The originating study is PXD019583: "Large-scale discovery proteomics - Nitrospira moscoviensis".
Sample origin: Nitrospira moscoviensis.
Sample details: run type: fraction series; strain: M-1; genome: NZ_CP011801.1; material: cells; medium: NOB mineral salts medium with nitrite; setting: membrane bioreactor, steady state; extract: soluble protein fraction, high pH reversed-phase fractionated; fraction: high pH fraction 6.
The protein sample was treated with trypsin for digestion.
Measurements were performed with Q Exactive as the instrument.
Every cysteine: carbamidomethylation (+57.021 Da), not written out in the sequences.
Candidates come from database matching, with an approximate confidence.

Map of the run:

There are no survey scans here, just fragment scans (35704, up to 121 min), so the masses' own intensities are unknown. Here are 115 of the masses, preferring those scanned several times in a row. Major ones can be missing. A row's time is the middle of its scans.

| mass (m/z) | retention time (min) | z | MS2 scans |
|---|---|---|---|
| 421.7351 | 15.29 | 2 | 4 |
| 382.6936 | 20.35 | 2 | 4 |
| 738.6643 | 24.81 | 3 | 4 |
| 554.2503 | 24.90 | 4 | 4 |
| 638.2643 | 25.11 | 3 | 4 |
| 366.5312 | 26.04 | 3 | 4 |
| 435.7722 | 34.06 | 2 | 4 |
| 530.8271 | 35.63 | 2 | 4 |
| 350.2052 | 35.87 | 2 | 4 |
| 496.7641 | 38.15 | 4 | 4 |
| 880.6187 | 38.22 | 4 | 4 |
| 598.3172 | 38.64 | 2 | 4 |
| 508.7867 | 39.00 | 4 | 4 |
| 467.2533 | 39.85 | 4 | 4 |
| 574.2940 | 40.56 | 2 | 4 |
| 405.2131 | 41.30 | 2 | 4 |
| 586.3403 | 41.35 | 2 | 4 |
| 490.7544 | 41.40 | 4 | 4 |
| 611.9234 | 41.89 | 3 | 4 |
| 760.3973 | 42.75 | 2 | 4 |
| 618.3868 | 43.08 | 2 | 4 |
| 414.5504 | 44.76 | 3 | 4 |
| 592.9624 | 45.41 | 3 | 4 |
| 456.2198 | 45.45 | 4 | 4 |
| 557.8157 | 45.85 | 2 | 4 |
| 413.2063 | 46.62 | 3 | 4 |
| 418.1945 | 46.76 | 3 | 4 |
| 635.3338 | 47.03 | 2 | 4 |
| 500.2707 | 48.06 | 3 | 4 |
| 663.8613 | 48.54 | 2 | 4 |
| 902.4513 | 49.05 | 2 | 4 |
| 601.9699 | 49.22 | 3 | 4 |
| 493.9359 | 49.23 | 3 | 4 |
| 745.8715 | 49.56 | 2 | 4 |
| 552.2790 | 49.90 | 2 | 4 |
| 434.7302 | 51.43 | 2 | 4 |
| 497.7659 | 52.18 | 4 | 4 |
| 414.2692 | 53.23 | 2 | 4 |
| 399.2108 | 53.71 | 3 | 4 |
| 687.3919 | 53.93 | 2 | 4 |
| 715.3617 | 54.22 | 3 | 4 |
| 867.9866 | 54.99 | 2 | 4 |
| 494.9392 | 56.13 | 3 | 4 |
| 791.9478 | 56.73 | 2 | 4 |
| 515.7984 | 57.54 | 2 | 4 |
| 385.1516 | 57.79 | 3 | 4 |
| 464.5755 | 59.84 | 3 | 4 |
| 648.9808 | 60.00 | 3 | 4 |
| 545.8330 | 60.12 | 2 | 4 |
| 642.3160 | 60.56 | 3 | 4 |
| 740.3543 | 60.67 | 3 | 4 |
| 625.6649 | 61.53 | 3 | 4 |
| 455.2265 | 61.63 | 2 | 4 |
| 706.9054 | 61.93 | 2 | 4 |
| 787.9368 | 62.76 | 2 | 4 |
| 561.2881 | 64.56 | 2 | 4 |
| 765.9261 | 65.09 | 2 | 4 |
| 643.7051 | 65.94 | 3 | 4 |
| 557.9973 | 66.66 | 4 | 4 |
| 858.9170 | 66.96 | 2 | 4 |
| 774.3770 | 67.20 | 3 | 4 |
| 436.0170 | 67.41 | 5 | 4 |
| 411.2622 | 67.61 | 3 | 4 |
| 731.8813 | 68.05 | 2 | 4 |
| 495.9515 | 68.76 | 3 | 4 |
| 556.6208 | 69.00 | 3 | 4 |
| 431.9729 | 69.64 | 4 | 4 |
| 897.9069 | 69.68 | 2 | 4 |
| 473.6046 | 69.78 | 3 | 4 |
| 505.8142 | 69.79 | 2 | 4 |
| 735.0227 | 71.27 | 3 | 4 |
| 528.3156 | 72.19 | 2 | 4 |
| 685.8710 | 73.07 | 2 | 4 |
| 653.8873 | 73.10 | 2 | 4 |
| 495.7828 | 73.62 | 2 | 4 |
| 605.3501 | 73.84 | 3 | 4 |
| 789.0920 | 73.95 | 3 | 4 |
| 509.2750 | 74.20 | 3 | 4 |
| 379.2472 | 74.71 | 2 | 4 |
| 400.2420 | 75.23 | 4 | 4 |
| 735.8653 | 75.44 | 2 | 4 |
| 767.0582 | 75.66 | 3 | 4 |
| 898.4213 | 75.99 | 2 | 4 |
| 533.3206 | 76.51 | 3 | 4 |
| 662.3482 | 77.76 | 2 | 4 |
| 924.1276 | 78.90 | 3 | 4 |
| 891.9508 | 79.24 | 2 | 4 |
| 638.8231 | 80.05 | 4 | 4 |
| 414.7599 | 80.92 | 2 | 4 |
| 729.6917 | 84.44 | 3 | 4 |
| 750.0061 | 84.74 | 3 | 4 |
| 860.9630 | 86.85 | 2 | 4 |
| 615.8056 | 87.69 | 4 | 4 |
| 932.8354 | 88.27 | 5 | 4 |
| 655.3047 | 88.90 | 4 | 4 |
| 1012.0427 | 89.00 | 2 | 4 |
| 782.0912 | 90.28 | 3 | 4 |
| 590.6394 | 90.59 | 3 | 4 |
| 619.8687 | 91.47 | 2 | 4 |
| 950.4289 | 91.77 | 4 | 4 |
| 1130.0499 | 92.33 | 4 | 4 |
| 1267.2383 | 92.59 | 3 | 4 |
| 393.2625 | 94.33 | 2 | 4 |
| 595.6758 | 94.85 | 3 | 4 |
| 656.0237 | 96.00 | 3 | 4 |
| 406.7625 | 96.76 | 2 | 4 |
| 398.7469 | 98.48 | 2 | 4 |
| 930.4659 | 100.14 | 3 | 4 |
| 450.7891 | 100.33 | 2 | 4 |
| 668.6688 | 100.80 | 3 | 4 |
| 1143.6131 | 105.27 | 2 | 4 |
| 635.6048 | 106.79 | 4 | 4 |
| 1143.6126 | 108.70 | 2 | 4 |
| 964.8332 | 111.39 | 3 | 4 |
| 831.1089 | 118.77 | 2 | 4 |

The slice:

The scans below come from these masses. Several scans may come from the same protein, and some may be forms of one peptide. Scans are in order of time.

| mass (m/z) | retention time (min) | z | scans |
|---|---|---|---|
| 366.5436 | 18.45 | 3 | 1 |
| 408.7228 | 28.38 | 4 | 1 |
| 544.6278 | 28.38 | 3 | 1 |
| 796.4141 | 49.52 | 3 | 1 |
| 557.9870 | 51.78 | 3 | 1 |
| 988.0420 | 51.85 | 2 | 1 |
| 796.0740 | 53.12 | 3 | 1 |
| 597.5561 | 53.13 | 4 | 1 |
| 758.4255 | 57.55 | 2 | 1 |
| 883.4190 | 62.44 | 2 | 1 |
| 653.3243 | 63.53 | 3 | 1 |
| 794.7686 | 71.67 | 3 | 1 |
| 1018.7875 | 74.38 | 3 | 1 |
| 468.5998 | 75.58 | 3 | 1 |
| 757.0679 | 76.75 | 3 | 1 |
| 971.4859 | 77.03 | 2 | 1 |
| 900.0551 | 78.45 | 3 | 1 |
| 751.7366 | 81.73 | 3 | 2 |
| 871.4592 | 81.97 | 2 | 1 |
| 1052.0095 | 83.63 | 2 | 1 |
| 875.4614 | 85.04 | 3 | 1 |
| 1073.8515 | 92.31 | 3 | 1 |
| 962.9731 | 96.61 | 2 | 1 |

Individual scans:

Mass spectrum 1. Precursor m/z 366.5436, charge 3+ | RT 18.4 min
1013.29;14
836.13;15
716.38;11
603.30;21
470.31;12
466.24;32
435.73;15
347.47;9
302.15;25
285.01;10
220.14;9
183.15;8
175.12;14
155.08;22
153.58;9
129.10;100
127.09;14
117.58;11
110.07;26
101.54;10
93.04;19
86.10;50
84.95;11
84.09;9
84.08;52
Call: VKGPIHFGSR
Conf.: high, 98%
Peak annotations:
* 84.08 = imm. K-17
* 86.10 = imm. L/I
* 466.24 = y(4)
* 110.07 = imm. H
* 302.15 = y(5)^2
* 603.30 = y(5)
* 435.73 = y(8)^2
* 175.12 = y(1)
* 716.38 = y(6)

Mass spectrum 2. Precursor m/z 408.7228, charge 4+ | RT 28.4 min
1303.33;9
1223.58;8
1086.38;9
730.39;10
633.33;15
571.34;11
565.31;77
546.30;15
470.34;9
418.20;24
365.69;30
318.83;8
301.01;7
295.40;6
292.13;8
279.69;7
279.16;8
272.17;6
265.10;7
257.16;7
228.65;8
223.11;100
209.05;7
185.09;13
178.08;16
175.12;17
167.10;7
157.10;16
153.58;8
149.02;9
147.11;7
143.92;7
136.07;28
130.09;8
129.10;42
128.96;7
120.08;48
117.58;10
Call: LKELFSPSPSKGEGR
Conf.: fairly high, 90%
Peak annotations:
* 120.08 = imm. F
* 365.69 = y(7)^2
* 418.20 = y(4)
* 175.12 = y(1)
* 633.33 = y(6)
* 546.30 = y(5)
* 730.39 = y(7)

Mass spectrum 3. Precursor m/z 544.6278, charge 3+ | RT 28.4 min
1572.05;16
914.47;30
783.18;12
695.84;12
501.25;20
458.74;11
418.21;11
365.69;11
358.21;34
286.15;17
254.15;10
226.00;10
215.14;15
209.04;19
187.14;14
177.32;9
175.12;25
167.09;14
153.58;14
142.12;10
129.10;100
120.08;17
The same neutral mass as scan 2, at another charge and at about the same time. Recurring here: scan 2's y(1), y(4) and y(7)^2.
Call: LKELFSPSPSKGEGR
Conf.: fairly high, 90%
Peak annotations:
* 914.47 = y(9)
* 175.12 = y(1)
* 501.25 = y(10)^2
* 120.08 = imm. F
* 695.84 = y(13)^2
* 418.21 = y(4)
* 365.69 = y(7)^2

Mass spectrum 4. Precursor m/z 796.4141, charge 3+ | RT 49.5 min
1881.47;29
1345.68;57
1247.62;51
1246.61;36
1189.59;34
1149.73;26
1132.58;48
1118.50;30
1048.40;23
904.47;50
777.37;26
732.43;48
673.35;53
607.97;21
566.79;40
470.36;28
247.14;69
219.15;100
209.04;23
Call: unidentified

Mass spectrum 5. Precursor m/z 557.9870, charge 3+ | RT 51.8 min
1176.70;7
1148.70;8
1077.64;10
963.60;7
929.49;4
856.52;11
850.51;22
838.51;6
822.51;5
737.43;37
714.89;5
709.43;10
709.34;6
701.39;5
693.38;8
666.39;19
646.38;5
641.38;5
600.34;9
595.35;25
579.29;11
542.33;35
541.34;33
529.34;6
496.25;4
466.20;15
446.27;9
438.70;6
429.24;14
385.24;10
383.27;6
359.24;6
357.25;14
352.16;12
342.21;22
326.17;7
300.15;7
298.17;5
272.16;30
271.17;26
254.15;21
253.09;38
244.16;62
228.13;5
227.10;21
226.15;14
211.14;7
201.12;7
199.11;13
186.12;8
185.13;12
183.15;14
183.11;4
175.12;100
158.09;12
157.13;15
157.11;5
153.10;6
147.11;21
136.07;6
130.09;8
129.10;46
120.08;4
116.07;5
Call: RILPDAALLNVHDPK
Conf.: high, 99%
Peak annotations:
* 244.16 = y(2)
* 129.10 = y(1)-18
* 737.43 = b(7)
* 595.35 = b(5)
* 850.51 = b(8)
* 147.11 = y(1)
* 666.39 = b(6)
* 466.20 = internal NVHD
* 226.15 = y(2)-18
* 352.16 = internal VHD
* 709.43 = a(7)
* 1077.64 = b(10)
* 130.09 = y(1)-17
* 963.60 = b(9)
* 326.17 = internal LPD
* 1176.70 = b(11)
* 383.27 = b(3)
* 714.89 = b(13)^2
* 822.51 = a(8)
* 298.17 = b(5)^2
* 496.25 = y(4)

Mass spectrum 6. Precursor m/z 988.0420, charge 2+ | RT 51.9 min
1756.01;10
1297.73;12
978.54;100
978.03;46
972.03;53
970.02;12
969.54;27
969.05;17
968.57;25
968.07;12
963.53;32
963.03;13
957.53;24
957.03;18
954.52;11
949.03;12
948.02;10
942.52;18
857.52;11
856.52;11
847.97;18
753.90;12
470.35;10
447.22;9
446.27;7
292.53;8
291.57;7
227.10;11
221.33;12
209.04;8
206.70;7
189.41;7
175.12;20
Call: none found

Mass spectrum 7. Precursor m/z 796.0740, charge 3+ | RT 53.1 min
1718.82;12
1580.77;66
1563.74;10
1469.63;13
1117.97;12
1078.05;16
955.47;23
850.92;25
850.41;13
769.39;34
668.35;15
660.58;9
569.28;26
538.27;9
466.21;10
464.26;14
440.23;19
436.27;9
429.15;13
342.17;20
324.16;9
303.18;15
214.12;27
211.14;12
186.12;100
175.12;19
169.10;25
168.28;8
Call: NVQAAALHPETGQLWTVEHGAR at M+1
Conf.: fairly high, 90%
Peak annotations:
* 186.12 = a(2)
* 1580.77 = y(14)
* 769.39 = y(7)
* 214.12 = b(2)
* 569.28 = y(5)
* 850.92 = b(16)-17^2
* 955.47 = y(8)
* 342.17 = b(3)
* 440.23 = y(4)
* 175.12 = y(1)
* 1078.05 = y(20)-17^2
* 303.18 = y(3)
* 668.35 = y(6)
* 850.41 = y(15)-18^2
* 1563.74 = y(14)-17
* 538.27 = b(6)-17
* 324.16 = b(3)-18

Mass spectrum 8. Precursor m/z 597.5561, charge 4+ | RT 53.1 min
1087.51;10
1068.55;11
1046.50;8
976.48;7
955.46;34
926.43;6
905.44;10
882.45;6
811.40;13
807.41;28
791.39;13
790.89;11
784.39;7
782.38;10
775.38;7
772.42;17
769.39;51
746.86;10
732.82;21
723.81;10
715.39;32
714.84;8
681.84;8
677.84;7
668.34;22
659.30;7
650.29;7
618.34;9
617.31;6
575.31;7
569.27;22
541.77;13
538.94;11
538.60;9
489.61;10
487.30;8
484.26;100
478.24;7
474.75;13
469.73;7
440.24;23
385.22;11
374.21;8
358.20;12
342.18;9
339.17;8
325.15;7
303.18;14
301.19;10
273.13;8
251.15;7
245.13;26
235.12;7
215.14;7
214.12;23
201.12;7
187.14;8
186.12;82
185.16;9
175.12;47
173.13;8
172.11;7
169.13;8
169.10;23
Call: NVQAAALHPETGQLWTVEHGAR at M+2
Conf.: high, 99%
Peak annotations:
* 484.26 = b(5)
* 186.12 = a(2)
* 769.39 = y(7)
* 175.12 = y(1)
* 955.46 = y(8)
* 214.12 = b(2)
* 440.24 = y(4)
* 569.27 = y(5)
* 668.34 = y(6)
* 303.18 = y(3)
* 791.39 = y(14)^2 isotope
* 1068.55 = y(9)
* 790.89 = y(14)^2
* 782.38 = y(14)-17^2
* 342.18 = b(3)
* 173.13 = internal TV-28
* 677.84 = y(12)^2
* 478.24 = y(8)^2
* 251.15 = internal LH
* 235.12 = internal HP
* 201.12 = internal TV
* 325.15 = b(3)-17
* 469.73 = y(8)-17^2

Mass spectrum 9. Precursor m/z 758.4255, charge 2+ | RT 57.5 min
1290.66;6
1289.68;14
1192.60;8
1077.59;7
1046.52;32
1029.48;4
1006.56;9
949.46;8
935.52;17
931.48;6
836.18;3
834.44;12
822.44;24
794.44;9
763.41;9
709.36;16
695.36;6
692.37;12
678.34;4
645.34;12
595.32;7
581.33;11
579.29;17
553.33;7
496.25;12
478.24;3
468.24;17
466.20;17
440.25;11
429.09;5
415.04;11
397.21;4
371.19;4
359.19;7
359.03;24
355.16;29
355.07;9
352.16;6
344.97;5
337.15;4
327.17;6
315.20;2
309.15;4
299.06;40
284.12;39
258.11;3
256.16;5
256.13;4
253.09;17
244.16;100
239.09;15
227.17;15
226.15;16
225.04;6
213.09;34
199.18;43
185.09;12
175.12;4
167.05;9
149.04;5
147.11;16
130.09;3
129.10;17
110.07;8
Against scan 5, the neutral mass is about 156.10 Da lighter. Recurring here: scan 5's y(1), y(2) and y(4). Shifted by that mass: scan 5's b(3) to 227.17 (b(2) here), b(7) to 581.33 (b(6) here).
Call: ILPDAALLNVHDPK
Conf.: high, 99%
Peak annotations:
* 244.16 = y(2)
* 199.18 = a(2)
* 284.12 = internal PDA
* 355.16 = internal PDAA
* 822.44 = y(7)
* 129.10 = y(1)-18
* 466.20 = internal NVHD
* 935.52 = y(8)
* 468.24 = internal PDAAL
* 147.11 = y(1)
* 226.15 = y(2)-18
* 709.36 = y(6)
* 227.17 = b(2)
* 1289.68 = y(12)
* 496.25 = y(4)
* 645.34 = y(12)^2
* 581.33 = b(6)
* 1006.56 = y(9)
* 110.07 = imm. H
* 359.19 = y(3)
* 595.32 = y(5)
* 553.33 = a(6)
* 352.16 = internal VHD
* 256.16 = internal AAL
* 397.21 = internal LPDA
* 371.19 = internal DAAL
* 478.24 = y(4)-18
* 130.09 = y(1)-17
* 258.11 = internal DAA

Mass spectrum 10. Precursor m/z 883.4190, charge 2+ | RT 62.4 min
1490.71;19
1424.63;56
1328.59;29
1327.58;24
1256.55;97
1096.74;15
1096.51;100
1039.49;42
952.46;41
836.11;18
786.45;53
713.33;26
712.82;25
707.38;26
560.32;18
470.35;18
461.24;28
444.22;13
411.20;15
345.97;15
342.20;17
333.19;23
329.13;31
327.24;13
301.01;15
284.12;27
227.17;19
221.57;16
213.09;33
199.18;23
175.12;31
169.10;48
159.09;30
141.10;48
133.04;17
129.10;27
Call: ILDPACGSGGMFVQSAR
Conf.: high, 99%
Peak annotations:
* 1096.51 = y(11)
* 1256.55 = y(12)
* 1424.63 = y(14)
* 169.10 = internal PA
* 141.10 = internal PA-28
* 1039.49 = y(10)
* 952.46 = y(9)
* 213.09 = internal DP
* 175.12 = y(1)
* 329.13 = internal PAC
* 1328.59 = y(13) isotope
* 461.24 = y(4)
* 284.12 = internal DPA
* 707.38 = y(6)
* 713.33 = y(14)^2 isotope
* 712.82 = y(14)^2
* 1327.58 = y(13)
* 199.18 = a(2)
* 333.19 = y(3)
* 227.17 = b(2)
* 560.32 = y(5)
* 133.04 = imm. C(cam)
* 342.20 = b(3)
* 444.22 = y(4)-17

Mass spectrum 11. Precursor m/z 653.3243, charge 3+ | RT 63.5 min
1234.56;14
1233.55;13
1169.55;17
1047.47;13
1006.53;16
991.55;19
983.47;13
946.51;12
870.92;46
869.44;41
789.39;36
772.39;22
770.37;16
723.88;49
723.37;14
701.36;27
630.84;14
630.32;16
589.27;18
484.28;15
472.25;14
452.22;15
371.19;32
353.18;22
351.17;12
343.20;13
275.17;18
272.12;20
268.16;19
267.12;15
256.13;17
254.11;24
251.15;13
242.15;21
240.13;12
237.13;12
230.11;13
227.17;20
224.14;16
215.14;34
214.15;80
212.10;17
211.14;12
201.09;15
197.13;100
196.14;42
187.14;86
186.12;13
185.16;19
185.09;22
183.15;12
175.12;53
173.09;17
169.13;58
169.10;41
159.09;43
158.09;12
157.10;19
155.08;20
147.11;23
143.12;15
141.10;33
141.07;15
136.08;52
Call: QLPSSVLWEETVHTM[Oxidation]GK
Conf.: high, 99%
Peak annotations:
* 214.15 = a(2)
* 159.09 = imm. W
* 789.39 = y(7)
* 147.11 = y(1)
* 242.15 = b(2)
* 589.27 = y(5)
* 1169.55 = y(10)-64
* 224.14 = b(2)-18
* 452.22 = y(4)
* 1234.56 = y(10) isotope
* 1233.55 = y(10)
* 186.12 = y(2)-18
* 1047.47 = y(9)
* 351.17 = y(3)

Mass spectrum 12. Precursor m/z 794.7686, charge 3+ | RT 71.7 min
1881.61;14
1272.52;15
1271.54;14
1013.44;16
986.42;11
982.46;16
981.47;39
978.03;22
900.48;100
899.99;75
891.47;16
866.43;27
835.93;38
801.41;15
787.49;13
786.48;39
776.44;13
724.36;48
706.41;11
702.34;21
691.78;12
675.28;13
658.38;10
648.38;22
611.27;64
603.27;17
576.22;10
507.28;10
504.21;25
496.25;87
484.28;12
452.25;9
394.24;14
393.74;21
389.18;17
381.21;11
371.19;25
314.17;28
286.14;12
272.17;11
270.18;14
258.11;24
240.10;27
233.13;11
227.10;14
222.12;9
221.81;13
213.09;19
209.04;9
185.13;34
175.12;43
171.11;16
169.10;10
Call: LAELGVPYQDVVVPDVRPMRK at M+1
Conf.: fairly high, 90%
Peak annotations:
* 900.48 = y(15)^2 isotope
* 899.99 = y(15)^2
* 786.48 = y(6)
* 185.13 = b(2)
* 314.17 = b(3)
* 504.21 = internal PYQD
* 371.19 = internal AELG
* 978.03 = y(17)^2
* 648.38 = y(11)^2
* 702.34 = internal PYQDVV
* 393.74 = y(6)^2
* 603.27 = internal PYQDV
* 389.18 = internal PYQ
* 891.47 = y(15)-17^2
* 484.28 = b(5)

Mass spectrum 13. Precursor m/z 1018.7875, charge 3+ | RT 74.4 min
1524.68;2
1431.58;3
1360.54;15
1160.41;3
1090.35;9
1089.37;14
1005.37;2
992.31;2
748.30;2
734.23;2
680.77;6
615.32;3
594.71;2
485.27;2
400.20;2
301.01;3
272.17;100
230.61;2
Call: LDKQFSAFGVGATGGWAPSGGGPCGSCGDPR at M+1
Conf.: low, 60%
Peak annotations:
* 272.17 = y(2)
* 1360.54 = y(14)
* 680.77 = y(14)^2
* 615.32 = b(5)-17
* 1431.58 = y(15)
* 748.30 = y(7)
* 1005.37 = y(9)
* 485.27 = b(4)

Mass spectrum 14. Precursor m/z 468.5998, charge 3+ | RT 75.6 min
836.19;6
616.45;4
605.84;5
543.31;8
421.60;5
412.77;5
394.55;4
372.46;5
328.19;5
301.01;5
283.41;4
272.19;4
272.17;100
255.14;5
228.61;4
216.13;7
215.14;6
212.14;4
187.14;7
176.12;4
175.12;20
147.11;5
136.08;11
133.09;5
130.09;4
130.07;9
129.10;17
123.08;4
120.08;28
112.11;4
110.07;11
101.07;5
Call: SKIDVLTIFDPR
Conf.: medium, 65%
Peak annotations:
* 272.17 = y(2)
* 120.08 = imm. F
* 175.12 = y(1)
* 543.31 = b(5)
* 216.13 = b(2)
* 187.14 = internal LT-28
* 215.14 = internal LT
* 255.14 = y(2)-17
* 328.19 = internal IDV

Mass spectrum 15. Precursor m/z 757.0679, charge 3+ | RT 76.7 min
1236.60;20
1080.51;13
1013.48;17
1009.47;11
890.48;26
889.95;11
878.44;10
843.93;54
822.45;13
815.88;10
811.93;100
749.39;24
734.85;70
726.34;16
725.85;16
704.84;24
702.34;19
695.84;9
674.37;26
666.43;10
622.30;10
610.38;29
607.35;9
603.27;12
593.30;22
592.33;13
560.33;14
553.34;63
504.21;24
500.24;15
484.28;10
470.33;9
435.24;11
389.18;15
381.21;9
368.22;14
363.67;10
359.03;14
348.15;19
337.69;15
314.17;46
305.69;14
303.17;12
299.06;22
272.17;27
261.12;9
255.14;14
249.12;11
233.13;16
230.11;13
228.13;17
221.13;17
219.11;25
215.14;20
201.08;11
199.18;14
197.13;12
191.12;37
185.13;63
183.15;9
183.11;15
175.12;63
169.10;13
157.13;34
Call: LAELGVPYQDVVVPDVRPM[Oxidation]R
Conf.: fairly high, 90%
Peak annotations:
* 811.93 = y(14)-64^2
* 185.13 = b(2)
* 175.12 = y(1)
* 843.93 = y(14)^2
* 314.17 = b(3)
* 157.13 = a(2)
* 610.38 = y(5)-64
* 674.37 = y(5)
* 504.21 = internal PYQD
* 702.34 = internal PYQDVV
* 389.18 = internal PYQ
* 337.69 = y(5)^2
* 305.69 = y(5)-64^2
* 560.33 = y(10)-64^2
* 822.45 = y(7)-64
* 592.33 = y(10)^2
* 603.27 = internal PYQDV
* 484.28 = b(5)

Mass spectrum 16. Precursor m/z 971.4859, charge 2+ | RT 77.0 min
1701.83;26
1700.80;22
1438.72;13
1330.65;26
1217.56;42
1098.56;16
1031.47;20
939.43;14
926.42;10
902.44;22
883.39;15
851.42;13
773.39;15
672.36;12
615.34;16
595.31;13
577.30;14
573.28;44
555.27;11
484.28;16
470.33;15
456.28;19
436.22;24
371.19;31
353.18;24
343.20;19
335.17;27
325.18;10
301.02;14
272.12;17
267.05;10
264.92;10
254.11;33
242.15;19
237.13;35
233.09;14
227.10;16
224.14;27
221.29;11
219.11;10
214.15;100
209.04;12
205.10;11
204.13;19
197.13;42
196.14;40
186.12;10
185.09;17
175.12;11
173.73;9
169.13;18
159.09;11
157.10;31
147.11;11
Relative to scan 11, the neutral mass is about 15.99 Da lighter. Shared peaks include scan 11's b(2) and y(1). Moved by the same mass: that scan's y(3) to 335.17, y(4) to 436.22, y(5) to 573.28, y(7) to 773.39, y(9) to 1031.47.
Call: QLPSSVLWEETVHTMGK
Conf.: high, 99%
Peak annotations:
* 214.15 = a(2)
* 573.28 = y(5)
* 1217.56 = y(10)
* 237.13 = internal VH
* 254.11 = internal PSS-18
* 157.10 = internal PS-28
* 371.19 = internal PSSV
* 335.17 = y(3)
* 224.14 = b(2)-18
* 1330.65 = y(11)
* 436.22 = y(4)
* 1700.80 = y(15)
* 902.44 = y(8)
* 1031.47 = y(9)
* 242.15 = b(2)
* 204.13 = y(2)
* 185.09 = internal PS
* 272.12 = internal PSS
* 484.28 = internal PSSVL
* 773.39 = y(7)
* 233.09 = internal TM
* 595.31 = b(6)-17
* 672.36 = y(6)
* 147.11 = y(1)
* 159.09 = imm. W
* 555.27 = y(5)-18
* 186.12 = y(2)-18

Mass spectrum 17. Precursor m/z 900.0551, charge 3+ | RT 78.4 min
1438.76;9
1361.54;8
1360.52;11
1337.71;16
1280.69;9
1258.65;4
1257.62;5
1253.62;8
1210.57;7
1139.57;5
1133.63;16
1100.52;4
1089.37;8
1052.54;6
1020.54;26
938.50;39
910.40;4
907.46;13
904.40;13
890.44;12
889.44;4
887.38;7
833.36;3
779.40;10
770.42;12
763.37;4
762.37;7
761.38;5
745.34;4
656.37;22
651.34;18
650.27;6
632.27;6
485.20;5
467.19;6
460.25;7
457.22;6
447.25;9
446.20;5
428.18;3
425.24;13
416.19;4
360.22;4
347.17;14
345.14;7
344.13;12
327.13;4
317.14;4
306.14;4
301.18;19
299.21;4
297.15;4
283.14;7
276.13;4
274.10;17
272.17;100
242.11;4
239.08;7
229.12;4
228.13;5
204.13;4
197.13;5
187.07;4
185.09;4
Call: no peptide assigned

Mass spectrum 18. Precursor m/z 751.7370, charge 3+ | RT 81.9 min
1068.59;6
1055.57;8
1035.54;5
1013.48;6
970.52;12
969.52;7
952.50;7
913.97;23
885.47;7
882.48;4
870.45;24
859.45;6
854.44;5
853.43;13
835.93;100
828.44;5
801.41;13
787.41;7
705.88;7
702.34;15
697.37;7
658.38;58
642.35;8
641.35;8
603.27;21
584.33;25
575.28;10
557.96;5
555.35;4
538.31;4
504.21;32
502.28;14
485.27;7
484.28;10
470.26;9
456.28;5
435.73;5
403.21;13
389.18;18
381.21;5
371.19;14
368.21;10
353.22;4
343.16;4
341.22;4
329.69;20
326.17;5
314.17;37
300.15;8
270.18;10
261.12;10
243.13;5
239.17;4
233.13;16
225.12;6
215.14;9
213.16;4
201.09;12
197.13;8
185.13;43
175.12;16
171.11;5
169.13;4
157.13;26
Relative to scan 15, this peptide measures about 15.99 Da lighter. Recurring here: that scan's b(2), b(3), b(5) and y(1). Shifted by that mass, divided by the ion's charge: that scan's y(5) to 658.38, y(5)^2 to 329.69, y(10)^2 to 584.33, y(14)^2 to 835.93.
Call: LAELGVPYQDVVVPDVRPMR
Conf.: high, 99%
Peak annotations:
* 835.93 = y(14)^2
* 658.38 = y(5)
* 185.13 = b(2)
* 314.17 = b(3)
* 504.21 = internal PYQD
* 157.13 = a(2)
* 584.33 = y(10)^2
* 870.45 = y(7)
* 913.97 = y(16)^2
* 603.27 = internal PYQDV
* 329.69 = y(5)^2
* 389.18 = internal PYQ
* 233.13 = internal PY-28
* 175.12 = y(1)
* 702.34 = internal PYQDVV
* 371.19 = internal AELG
* 403.21 = y(3)
* 853.43 = y(7)-17
* 970.52 = y(17)^2
* 201.09 = internal AE
* 270.18 = internal LGV
* 484.28 = b(5)
* 261.12 = internal PY
* 215.14 = internal EL-28
* 300.15 = internal ELG
* 197.13 = internal VP
* 641.35 = y(5)-17
* 969.52 = y(8)
* 705.88 = y(12)^2
* 697.37 = y(12)-17^2
* 885.47 = y(15)^2
* 787.41 = y(13)^2
* 952.50 = y(8)-17
* 485.27 = y(8)^2
* 225.12 = internal EL-18
* 1068.59 = y(9)
* 456.28 = a(5)
* 435.73 = y(7)^2
* 171.11 = internal LG
* 243.13 = internal EL
* 343.16 = internal QDV
* 169.13 = internal VP-28

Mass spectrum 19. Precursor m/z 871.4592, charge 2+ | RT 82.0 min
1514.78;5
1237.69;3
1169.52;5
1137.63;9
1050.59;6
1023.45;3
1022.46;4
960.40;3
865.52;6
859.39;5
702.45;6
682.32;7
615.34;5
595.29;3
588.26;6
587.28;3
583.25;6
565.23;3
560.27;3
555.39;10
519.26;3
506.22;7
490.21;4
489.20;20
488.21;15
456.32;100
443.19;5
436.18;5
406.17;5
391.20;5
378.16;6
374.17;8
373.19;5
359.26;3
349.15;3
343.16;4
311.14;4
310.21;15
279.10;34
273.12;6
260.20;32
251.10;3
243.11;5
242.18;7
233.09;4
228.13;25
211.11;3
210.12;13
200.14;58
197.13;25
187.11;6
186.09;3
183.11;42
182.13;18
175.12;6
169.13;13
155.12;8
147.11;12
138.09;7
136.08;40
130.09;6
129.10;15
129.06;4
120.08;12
Call: QVYDVSGQYFVPVLK
Conf.: high, 99%
Peak annotations:
* 456.32 = y(4)
* 200.14 = a(2)
* 136.08 = imm. Y
* 279.10 = internal YD
* 260.20 = y(2)
* 197.13 = internal VP
* 228.13 = b(2)
* 489.20 = b(4)-17
* 488.21 = b(4)-18
* 129.10 = y(1)-18
* 310.21 = internal PVL
* 210.12 = b(2)-18
* 169.13 = internal VP-28
* 147.11 = y(1)
* 120.08 = imm. F
* 555.39 = y(5)
* 1137.63 = y(10)
* 374.17 = b(3)-17
* 242.18 = y(2)-18
* 506.22 = b(4)
* 187.11 = internal VS
* 130.09 = y(1)-17
* 273.12 = internal SGQ
* 588.26 = b(5)-17
* 702.45 = y(6)
* 865.52 = y(7)
* 1050.59 = y(9)
* 378.16 = internal VYD
* 1514.78 = y(13)
* 1169.52 = b(10)-18
* 436.18 = internal SGQY
* 859.39 = b(8)-18
* 373.19 = b(3)-18
* 391.20 = b(3)
* 311.14 = internal YF
* 1022.46 = b(9)-18
* 1023.45 = b(9)-17
* 186.09 = internal GQ
* 211.11 = b(2)-17
* 359.26 = y(3)
* 251.10 = internal YD-28
* 349.15 = internal GQY
* 587.28 = b(5)-18

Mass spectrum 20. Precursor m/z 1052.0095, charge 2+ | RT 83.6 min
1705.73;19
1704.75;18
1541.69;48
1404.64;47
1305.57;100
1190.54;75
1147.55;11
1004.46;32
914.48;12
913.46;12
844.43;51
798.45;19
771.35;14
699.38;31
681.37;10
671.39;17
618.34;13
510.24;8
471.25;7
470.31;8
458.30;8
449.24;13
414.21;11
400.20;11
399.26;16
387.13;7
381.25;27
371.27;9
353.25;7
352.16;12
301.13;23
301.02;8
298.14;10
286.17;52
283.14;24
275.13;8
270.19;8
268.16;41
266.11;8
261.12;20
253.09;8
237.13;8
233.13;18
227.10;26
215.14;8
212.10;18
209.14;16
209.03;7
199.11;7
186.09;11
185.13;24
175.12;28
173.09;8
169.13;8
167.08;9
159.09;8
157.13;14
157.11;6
Call: ALTLYHVDWCPECALVR
Conf.: high, 99%
Peak annotations:
* 1305.57 = y(10)
* 1190.54 = y(9)
* 286.17 = b(3)
* 844.43 = y(7)
* 1541.69 = y(12)
* 1404.64 = y(11)
* 268.16 = b(3)-18
* 1004.46 = y(8)
* 699.38 = b(6)
* 175.12 = y(1)
* 381.25 = b(4)-18
* 227.10 = internal PE
* 185.13 = b(2)
* 301.13 = internal YH
* 798.45 = b(7)
* 1704.75 = y(13)
* 671.39 = a(6)
* 399.26 = b(4)
* 209.14 = internal HV-28
* 157.13 = a(2)
* 771.35 = y(12)^2
* 618.34 = y(5)
* 352.16 = internal HVD
* 913.46 = b(8)
* 414.21 = internal LYH
* 681.37 = b(6)-18
* 371.27 = a(4)
* 237.13 = internal HV
* 215.14 = internal LT
* 159.09 = imm. W
* 387.13 = internal CPE
* 199.11 = internal PE-28
* 157.11 = y(1)-18

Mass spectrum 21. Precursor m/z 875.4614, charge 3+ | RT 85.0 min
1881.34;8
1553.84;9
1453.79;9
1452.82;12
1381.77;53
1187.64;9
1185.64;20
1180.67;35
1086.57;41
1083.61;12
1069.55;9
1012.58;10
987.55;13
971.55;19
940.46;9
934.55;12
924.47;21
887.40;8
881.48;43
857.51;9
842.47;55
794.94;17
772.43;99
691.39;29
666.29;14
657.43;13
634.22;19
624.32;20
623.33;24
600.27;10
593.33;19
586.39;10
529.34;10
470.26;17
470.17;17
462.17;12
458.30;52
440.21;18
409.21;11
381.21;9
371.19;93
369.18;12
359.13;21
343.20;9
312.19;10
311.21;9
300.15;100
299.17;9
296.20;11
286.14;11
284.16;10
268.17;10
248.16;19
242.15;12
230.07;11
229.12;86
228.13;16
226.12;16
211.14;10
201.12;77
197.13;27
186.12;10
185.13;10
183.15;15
Call: DLAAVQWGDLTAPVVN[Deamidated]NAEAKPITK at M+2
Conf.: fairly high, 85%
Peak annotations:
* 300.15 = b(3)
* 371.19 = b(4)
* 229.12 = b(2)
* 201.12 = a(2)
* 1381.77 = y(13)
* 458.30 = y(4)
* 1086.57 = y(10)
* 691.39 = y(13)^2
* 197.13 = internal PV
* 359.13 = internal WGD
* 1185.64 = y(11)
* 248.16 = y(2)
* 971.55 = y(9)
* 593.33 = y(11)^2
* 470.26 = b(5)
* 228.13 = internal VQ
* 183.15 = internal PI-28
* 657.43 = y(6)
* 1452.82 = y(14)
* 242.15 = internal AAV
* 296.20 = internal PVV
* 230.07 = internal N[Deamidated]N
* 286.14 = internal GDL
* 211.14 = internal PI
* 268.17 = internal APV
* 185.13 = internal LA
* 312.19 = internal PIT
* 586.39 = y(5)
* 857.51 = y(8)
* 343.20 = a(4)
* 1553.84 = y(15)
* 299.17 = internal AVQ

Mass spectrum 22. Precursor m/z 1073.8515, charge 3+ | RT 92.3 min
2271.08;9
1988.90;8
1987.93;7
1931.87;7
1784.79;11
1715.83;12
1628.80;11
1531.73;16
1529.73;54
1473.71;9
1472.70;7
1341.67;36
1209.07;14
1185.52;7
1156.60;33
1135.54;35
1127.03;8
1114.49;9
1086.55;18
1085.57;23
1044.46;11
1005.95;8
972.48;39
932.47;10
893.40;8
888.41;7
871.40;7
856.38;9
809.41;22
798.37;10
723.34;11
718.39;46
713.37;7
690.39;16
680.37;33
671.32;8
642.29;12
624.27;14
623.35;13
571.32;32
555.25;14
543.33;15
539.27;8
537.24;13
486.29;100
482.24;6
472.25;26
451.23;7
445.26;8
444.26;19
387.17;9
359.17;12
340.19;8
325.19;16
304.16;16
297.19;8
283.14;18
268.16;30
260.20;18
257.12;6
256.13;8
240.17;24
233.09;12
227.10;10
Call: MTPGIGFVFPGQGSQSVGMGQALYEGHPELK
Conf.: high, 99%
Peak annotations:
* 486.29 = y(4)
* 1529.73 = y(14)
* 972.48 = y(8)
* 1341.67 = y(12)
* 1135.54 = y(22)^2
* 680.37 = y(6)
* 1156.60 = y(10)
* 571.32 = internal PGIGFV
* 268.16 = internal PGI
* 472.25 = internal PGIGF
* 1085.57 = y(9)
* 809.41 = y(7)
* 260.20 = y(2)
* 283.14 = internal PGQ
* 325.19 = internal PGIG
* 304.16 = internal GFV
* 1209.07 = y(23)^2
* 623.35 = y(5)
* 359.17 = a(4)
* 1715.83 = y(16)
* 233.09 = b(2)
* 1628.80 = y(15)
* 227.10 = internal PE
* 932.47 = b(9)-18
* 387.17 = b(4)
* 1473.71 = y(13) isotope
* 256.13 = internal TPG
* 1127.03 = y(22)-17^2
* 539.27 = b(6)-18
* 451.23 = internal GFVF
* 1987.93 = y(19)
* 1472.70 = y(13)
* 257.12 = internal GQA
* 482.24 = b(5)-18

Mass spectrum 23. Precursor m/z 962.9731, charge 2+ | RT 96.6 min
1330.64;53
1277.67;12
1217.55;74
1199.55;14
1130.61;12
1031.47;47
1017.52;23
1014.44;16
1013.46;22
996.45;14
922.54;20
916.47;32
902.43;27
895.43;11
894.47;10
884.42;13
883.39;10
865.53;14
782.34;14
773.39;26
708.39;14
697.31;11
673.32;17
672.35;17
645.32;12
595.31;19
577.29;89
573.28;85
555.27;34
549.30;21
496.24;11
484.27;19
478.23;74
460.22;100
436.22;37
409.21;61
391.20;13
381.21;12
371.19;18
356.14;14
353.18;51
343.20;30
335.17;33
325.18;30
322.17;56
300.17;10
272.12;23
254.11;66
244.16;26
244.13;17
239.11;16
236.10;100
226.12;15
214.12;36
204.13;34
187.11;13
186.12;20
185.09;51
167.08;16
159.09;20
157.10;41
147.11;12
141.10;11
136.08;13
Relative to scan 16, this peptide measures about 17.03 Da lighter. Recurring here: scan 16's y(4), y(5), y(6), y(7), y(8), y(9), y(10) and y(11).
Call: [Gln->pyro-Glu]-QLPSSVLWEETVHTMGK
Conf.: high, 99%
Peak annotations:
* 577.29 = b(6)-18
* 573.28 = y(5)
* 1217.55 = y(10)
* 478.23 = b(5)-18
* 254.11 = internal PSS-18
* 409.21 = b(4)
* 322.17 = b(3)
* 1330.64 = y(11)
* 185.09 = internal PS
* 1031.47 = y(9)
* 157.10 = internal PS-28
* 436.22 = y(4)
* 204.13 = y(2)
* 555.27 = y(5)-18
* 335.17 = y(3)
* 902.43 = y(8)
* 773.39 = y(7)
* 272.12 = internal PSS
* 1013.46 = y(9)-18
* 159.09 = imm. W
* 186.12 = y(2)-18
* 595.31 = b(6)
* 484.27 = internal PSSVL
* 371.19 = internal PSSV
* 672.35 = y(6)
* 167.08 = internal PS-18
* 239.11 = internal HT
* 708.39 = b(7)
* 1199.55 = y(10)-18
* 187.11 = y(2)-17
* 391.20 = b(4)-18
* 884.42 = y(8)-18
* 381.21 = a(4)
* 147.11 = y(1)
* 496.24 = b(5)
* 300.17 = internal LW
* 894.47 = b(8)

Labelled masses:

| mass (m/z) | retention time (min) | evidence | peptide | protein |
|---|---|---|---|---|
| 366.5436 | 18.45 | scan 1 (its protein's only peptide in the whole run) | VKGPIHFGSR | yliI (rests on one peptide) |
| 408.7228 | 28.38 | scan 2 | LKELFSPSPSKGEGR | site-specific DNA-methyltransferase (adenine-specific) (A0A0K2GA90) |
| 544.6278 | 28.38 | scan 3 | LKELFSPSPSKGEGR | site-specific DNA-methyltransferase (adenine-specific) (A0A0K2GA90) |
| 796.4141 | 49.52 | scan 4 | no label | - |
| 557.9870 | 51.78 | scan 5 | RILPDAALLNVHDPK | fabD |
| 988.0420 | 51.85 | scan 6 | no label | - |
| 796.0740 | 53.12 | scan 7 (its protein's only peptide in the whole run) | NVQAAALHPETGQLWTVEHGAR at M+1 | yliI (rests on one peptide) |
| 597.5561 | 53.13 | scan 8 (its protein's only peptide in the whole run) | NVQAAALHPETGQLWTVEHGAR at M+2 | yliI (rests on one peptide) |
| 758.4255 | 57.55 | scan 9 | ILPDAALLNVHDPK | fabD |
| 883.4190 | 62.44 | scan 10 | ILDPACGSGGMFVQSAR | site-specific DNA-methyltransferase (adenine-specific) (A0A0K2GA90) |
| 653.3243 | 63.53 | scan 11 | QLPSSVLWEETVHTM[Oxidation]GK | fabD |
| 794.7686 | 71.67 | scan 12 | LAELGVPYQDVVVPDVRPMRK at M+1 | Putative Glutaredoxin (A0A0K2GIN2) |
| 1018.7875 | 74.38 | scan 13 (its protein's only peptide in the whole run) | LDKQFSAFGVGATGGWAPSGGGPCGSCGDPR at M+1 (uncertain) | Putative regulatory protein FmdB zinc ribbon domain-containing protein (A0A0K2GD51), if the peptide is right (rests on one peptide) |
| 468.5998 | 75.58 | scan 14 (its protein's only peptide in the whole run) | SKIDVLTIFDPR (uncertain) | smf, if the peptide is right (rests on one peptide) |
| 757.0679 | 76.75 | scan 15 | LAELGVPYQDVVVPDVRPM[Oxidation]R | Putative Glutaredoxin (A0A0K2GIN2) |
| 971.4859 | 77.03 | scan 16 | QLPSSVLWEETVHTMGK | fabD |
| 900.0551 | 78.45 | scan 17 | no label | - |
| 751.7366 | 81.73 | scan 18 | LAELGVPYQDVVVPDVRPMR | Putative Glutaredoxin (A0A0K2GIN2) |
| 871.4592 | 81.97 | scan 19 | QVYDVSGQYFVPVLK | Putative Glutaredoxin (A0A0K2GIN2) |
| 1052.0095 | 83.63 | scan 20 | ALTLYHVDWCPECALVR | Putative Glutaredoxin (A0A0K2GIN2) |
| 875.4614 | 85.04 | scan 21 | DLAAVQWGDLTAPVVN[Deamidated]NAEAKPITK at M+2 | fabD |
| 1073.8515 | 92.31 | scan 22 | MTPGIGFVFPGQGSQSVGMGQALYEGHPELK | fabD |
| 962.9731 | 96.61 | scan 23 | [Gln->pyro-Glu]-QLPSSVLWEETVHTMGK | fabD |

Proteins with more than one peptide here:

- Scans 1, 7 and 8: 2 peptides of Soluble aldose sugar dehydrogenase YliI (yliI, A0A0K2G8A6). These scans cover residues 155-164 and 229-250 of its 384 residues.
- Scans 2, 3 and 10: 2 peptides of site-specific DNA-methyltransferase (adenine-specific) (NITMOv2_1459, A0A0K2GA90). These scans cover residues 203-219 and 450-464 of its 548 residues.
- Scans 5, 9, 11, 16, 21, 22 and 23: 5 peptides of Malonyl CoA-acyl carrier protein transacylase (fabD, A0A0K2G8B4). These scans cover residues 1-31, 215-239, 250-266 and 287-301 of its 316 residues.
- Scans 12, 15, 18, 19 and 20: 4 peptides of Putative Glutaredoxin (NITMOv2_4078, A0A0K2GIN2). These scans cover residues 2-18 and 21-56 of its 81 residues.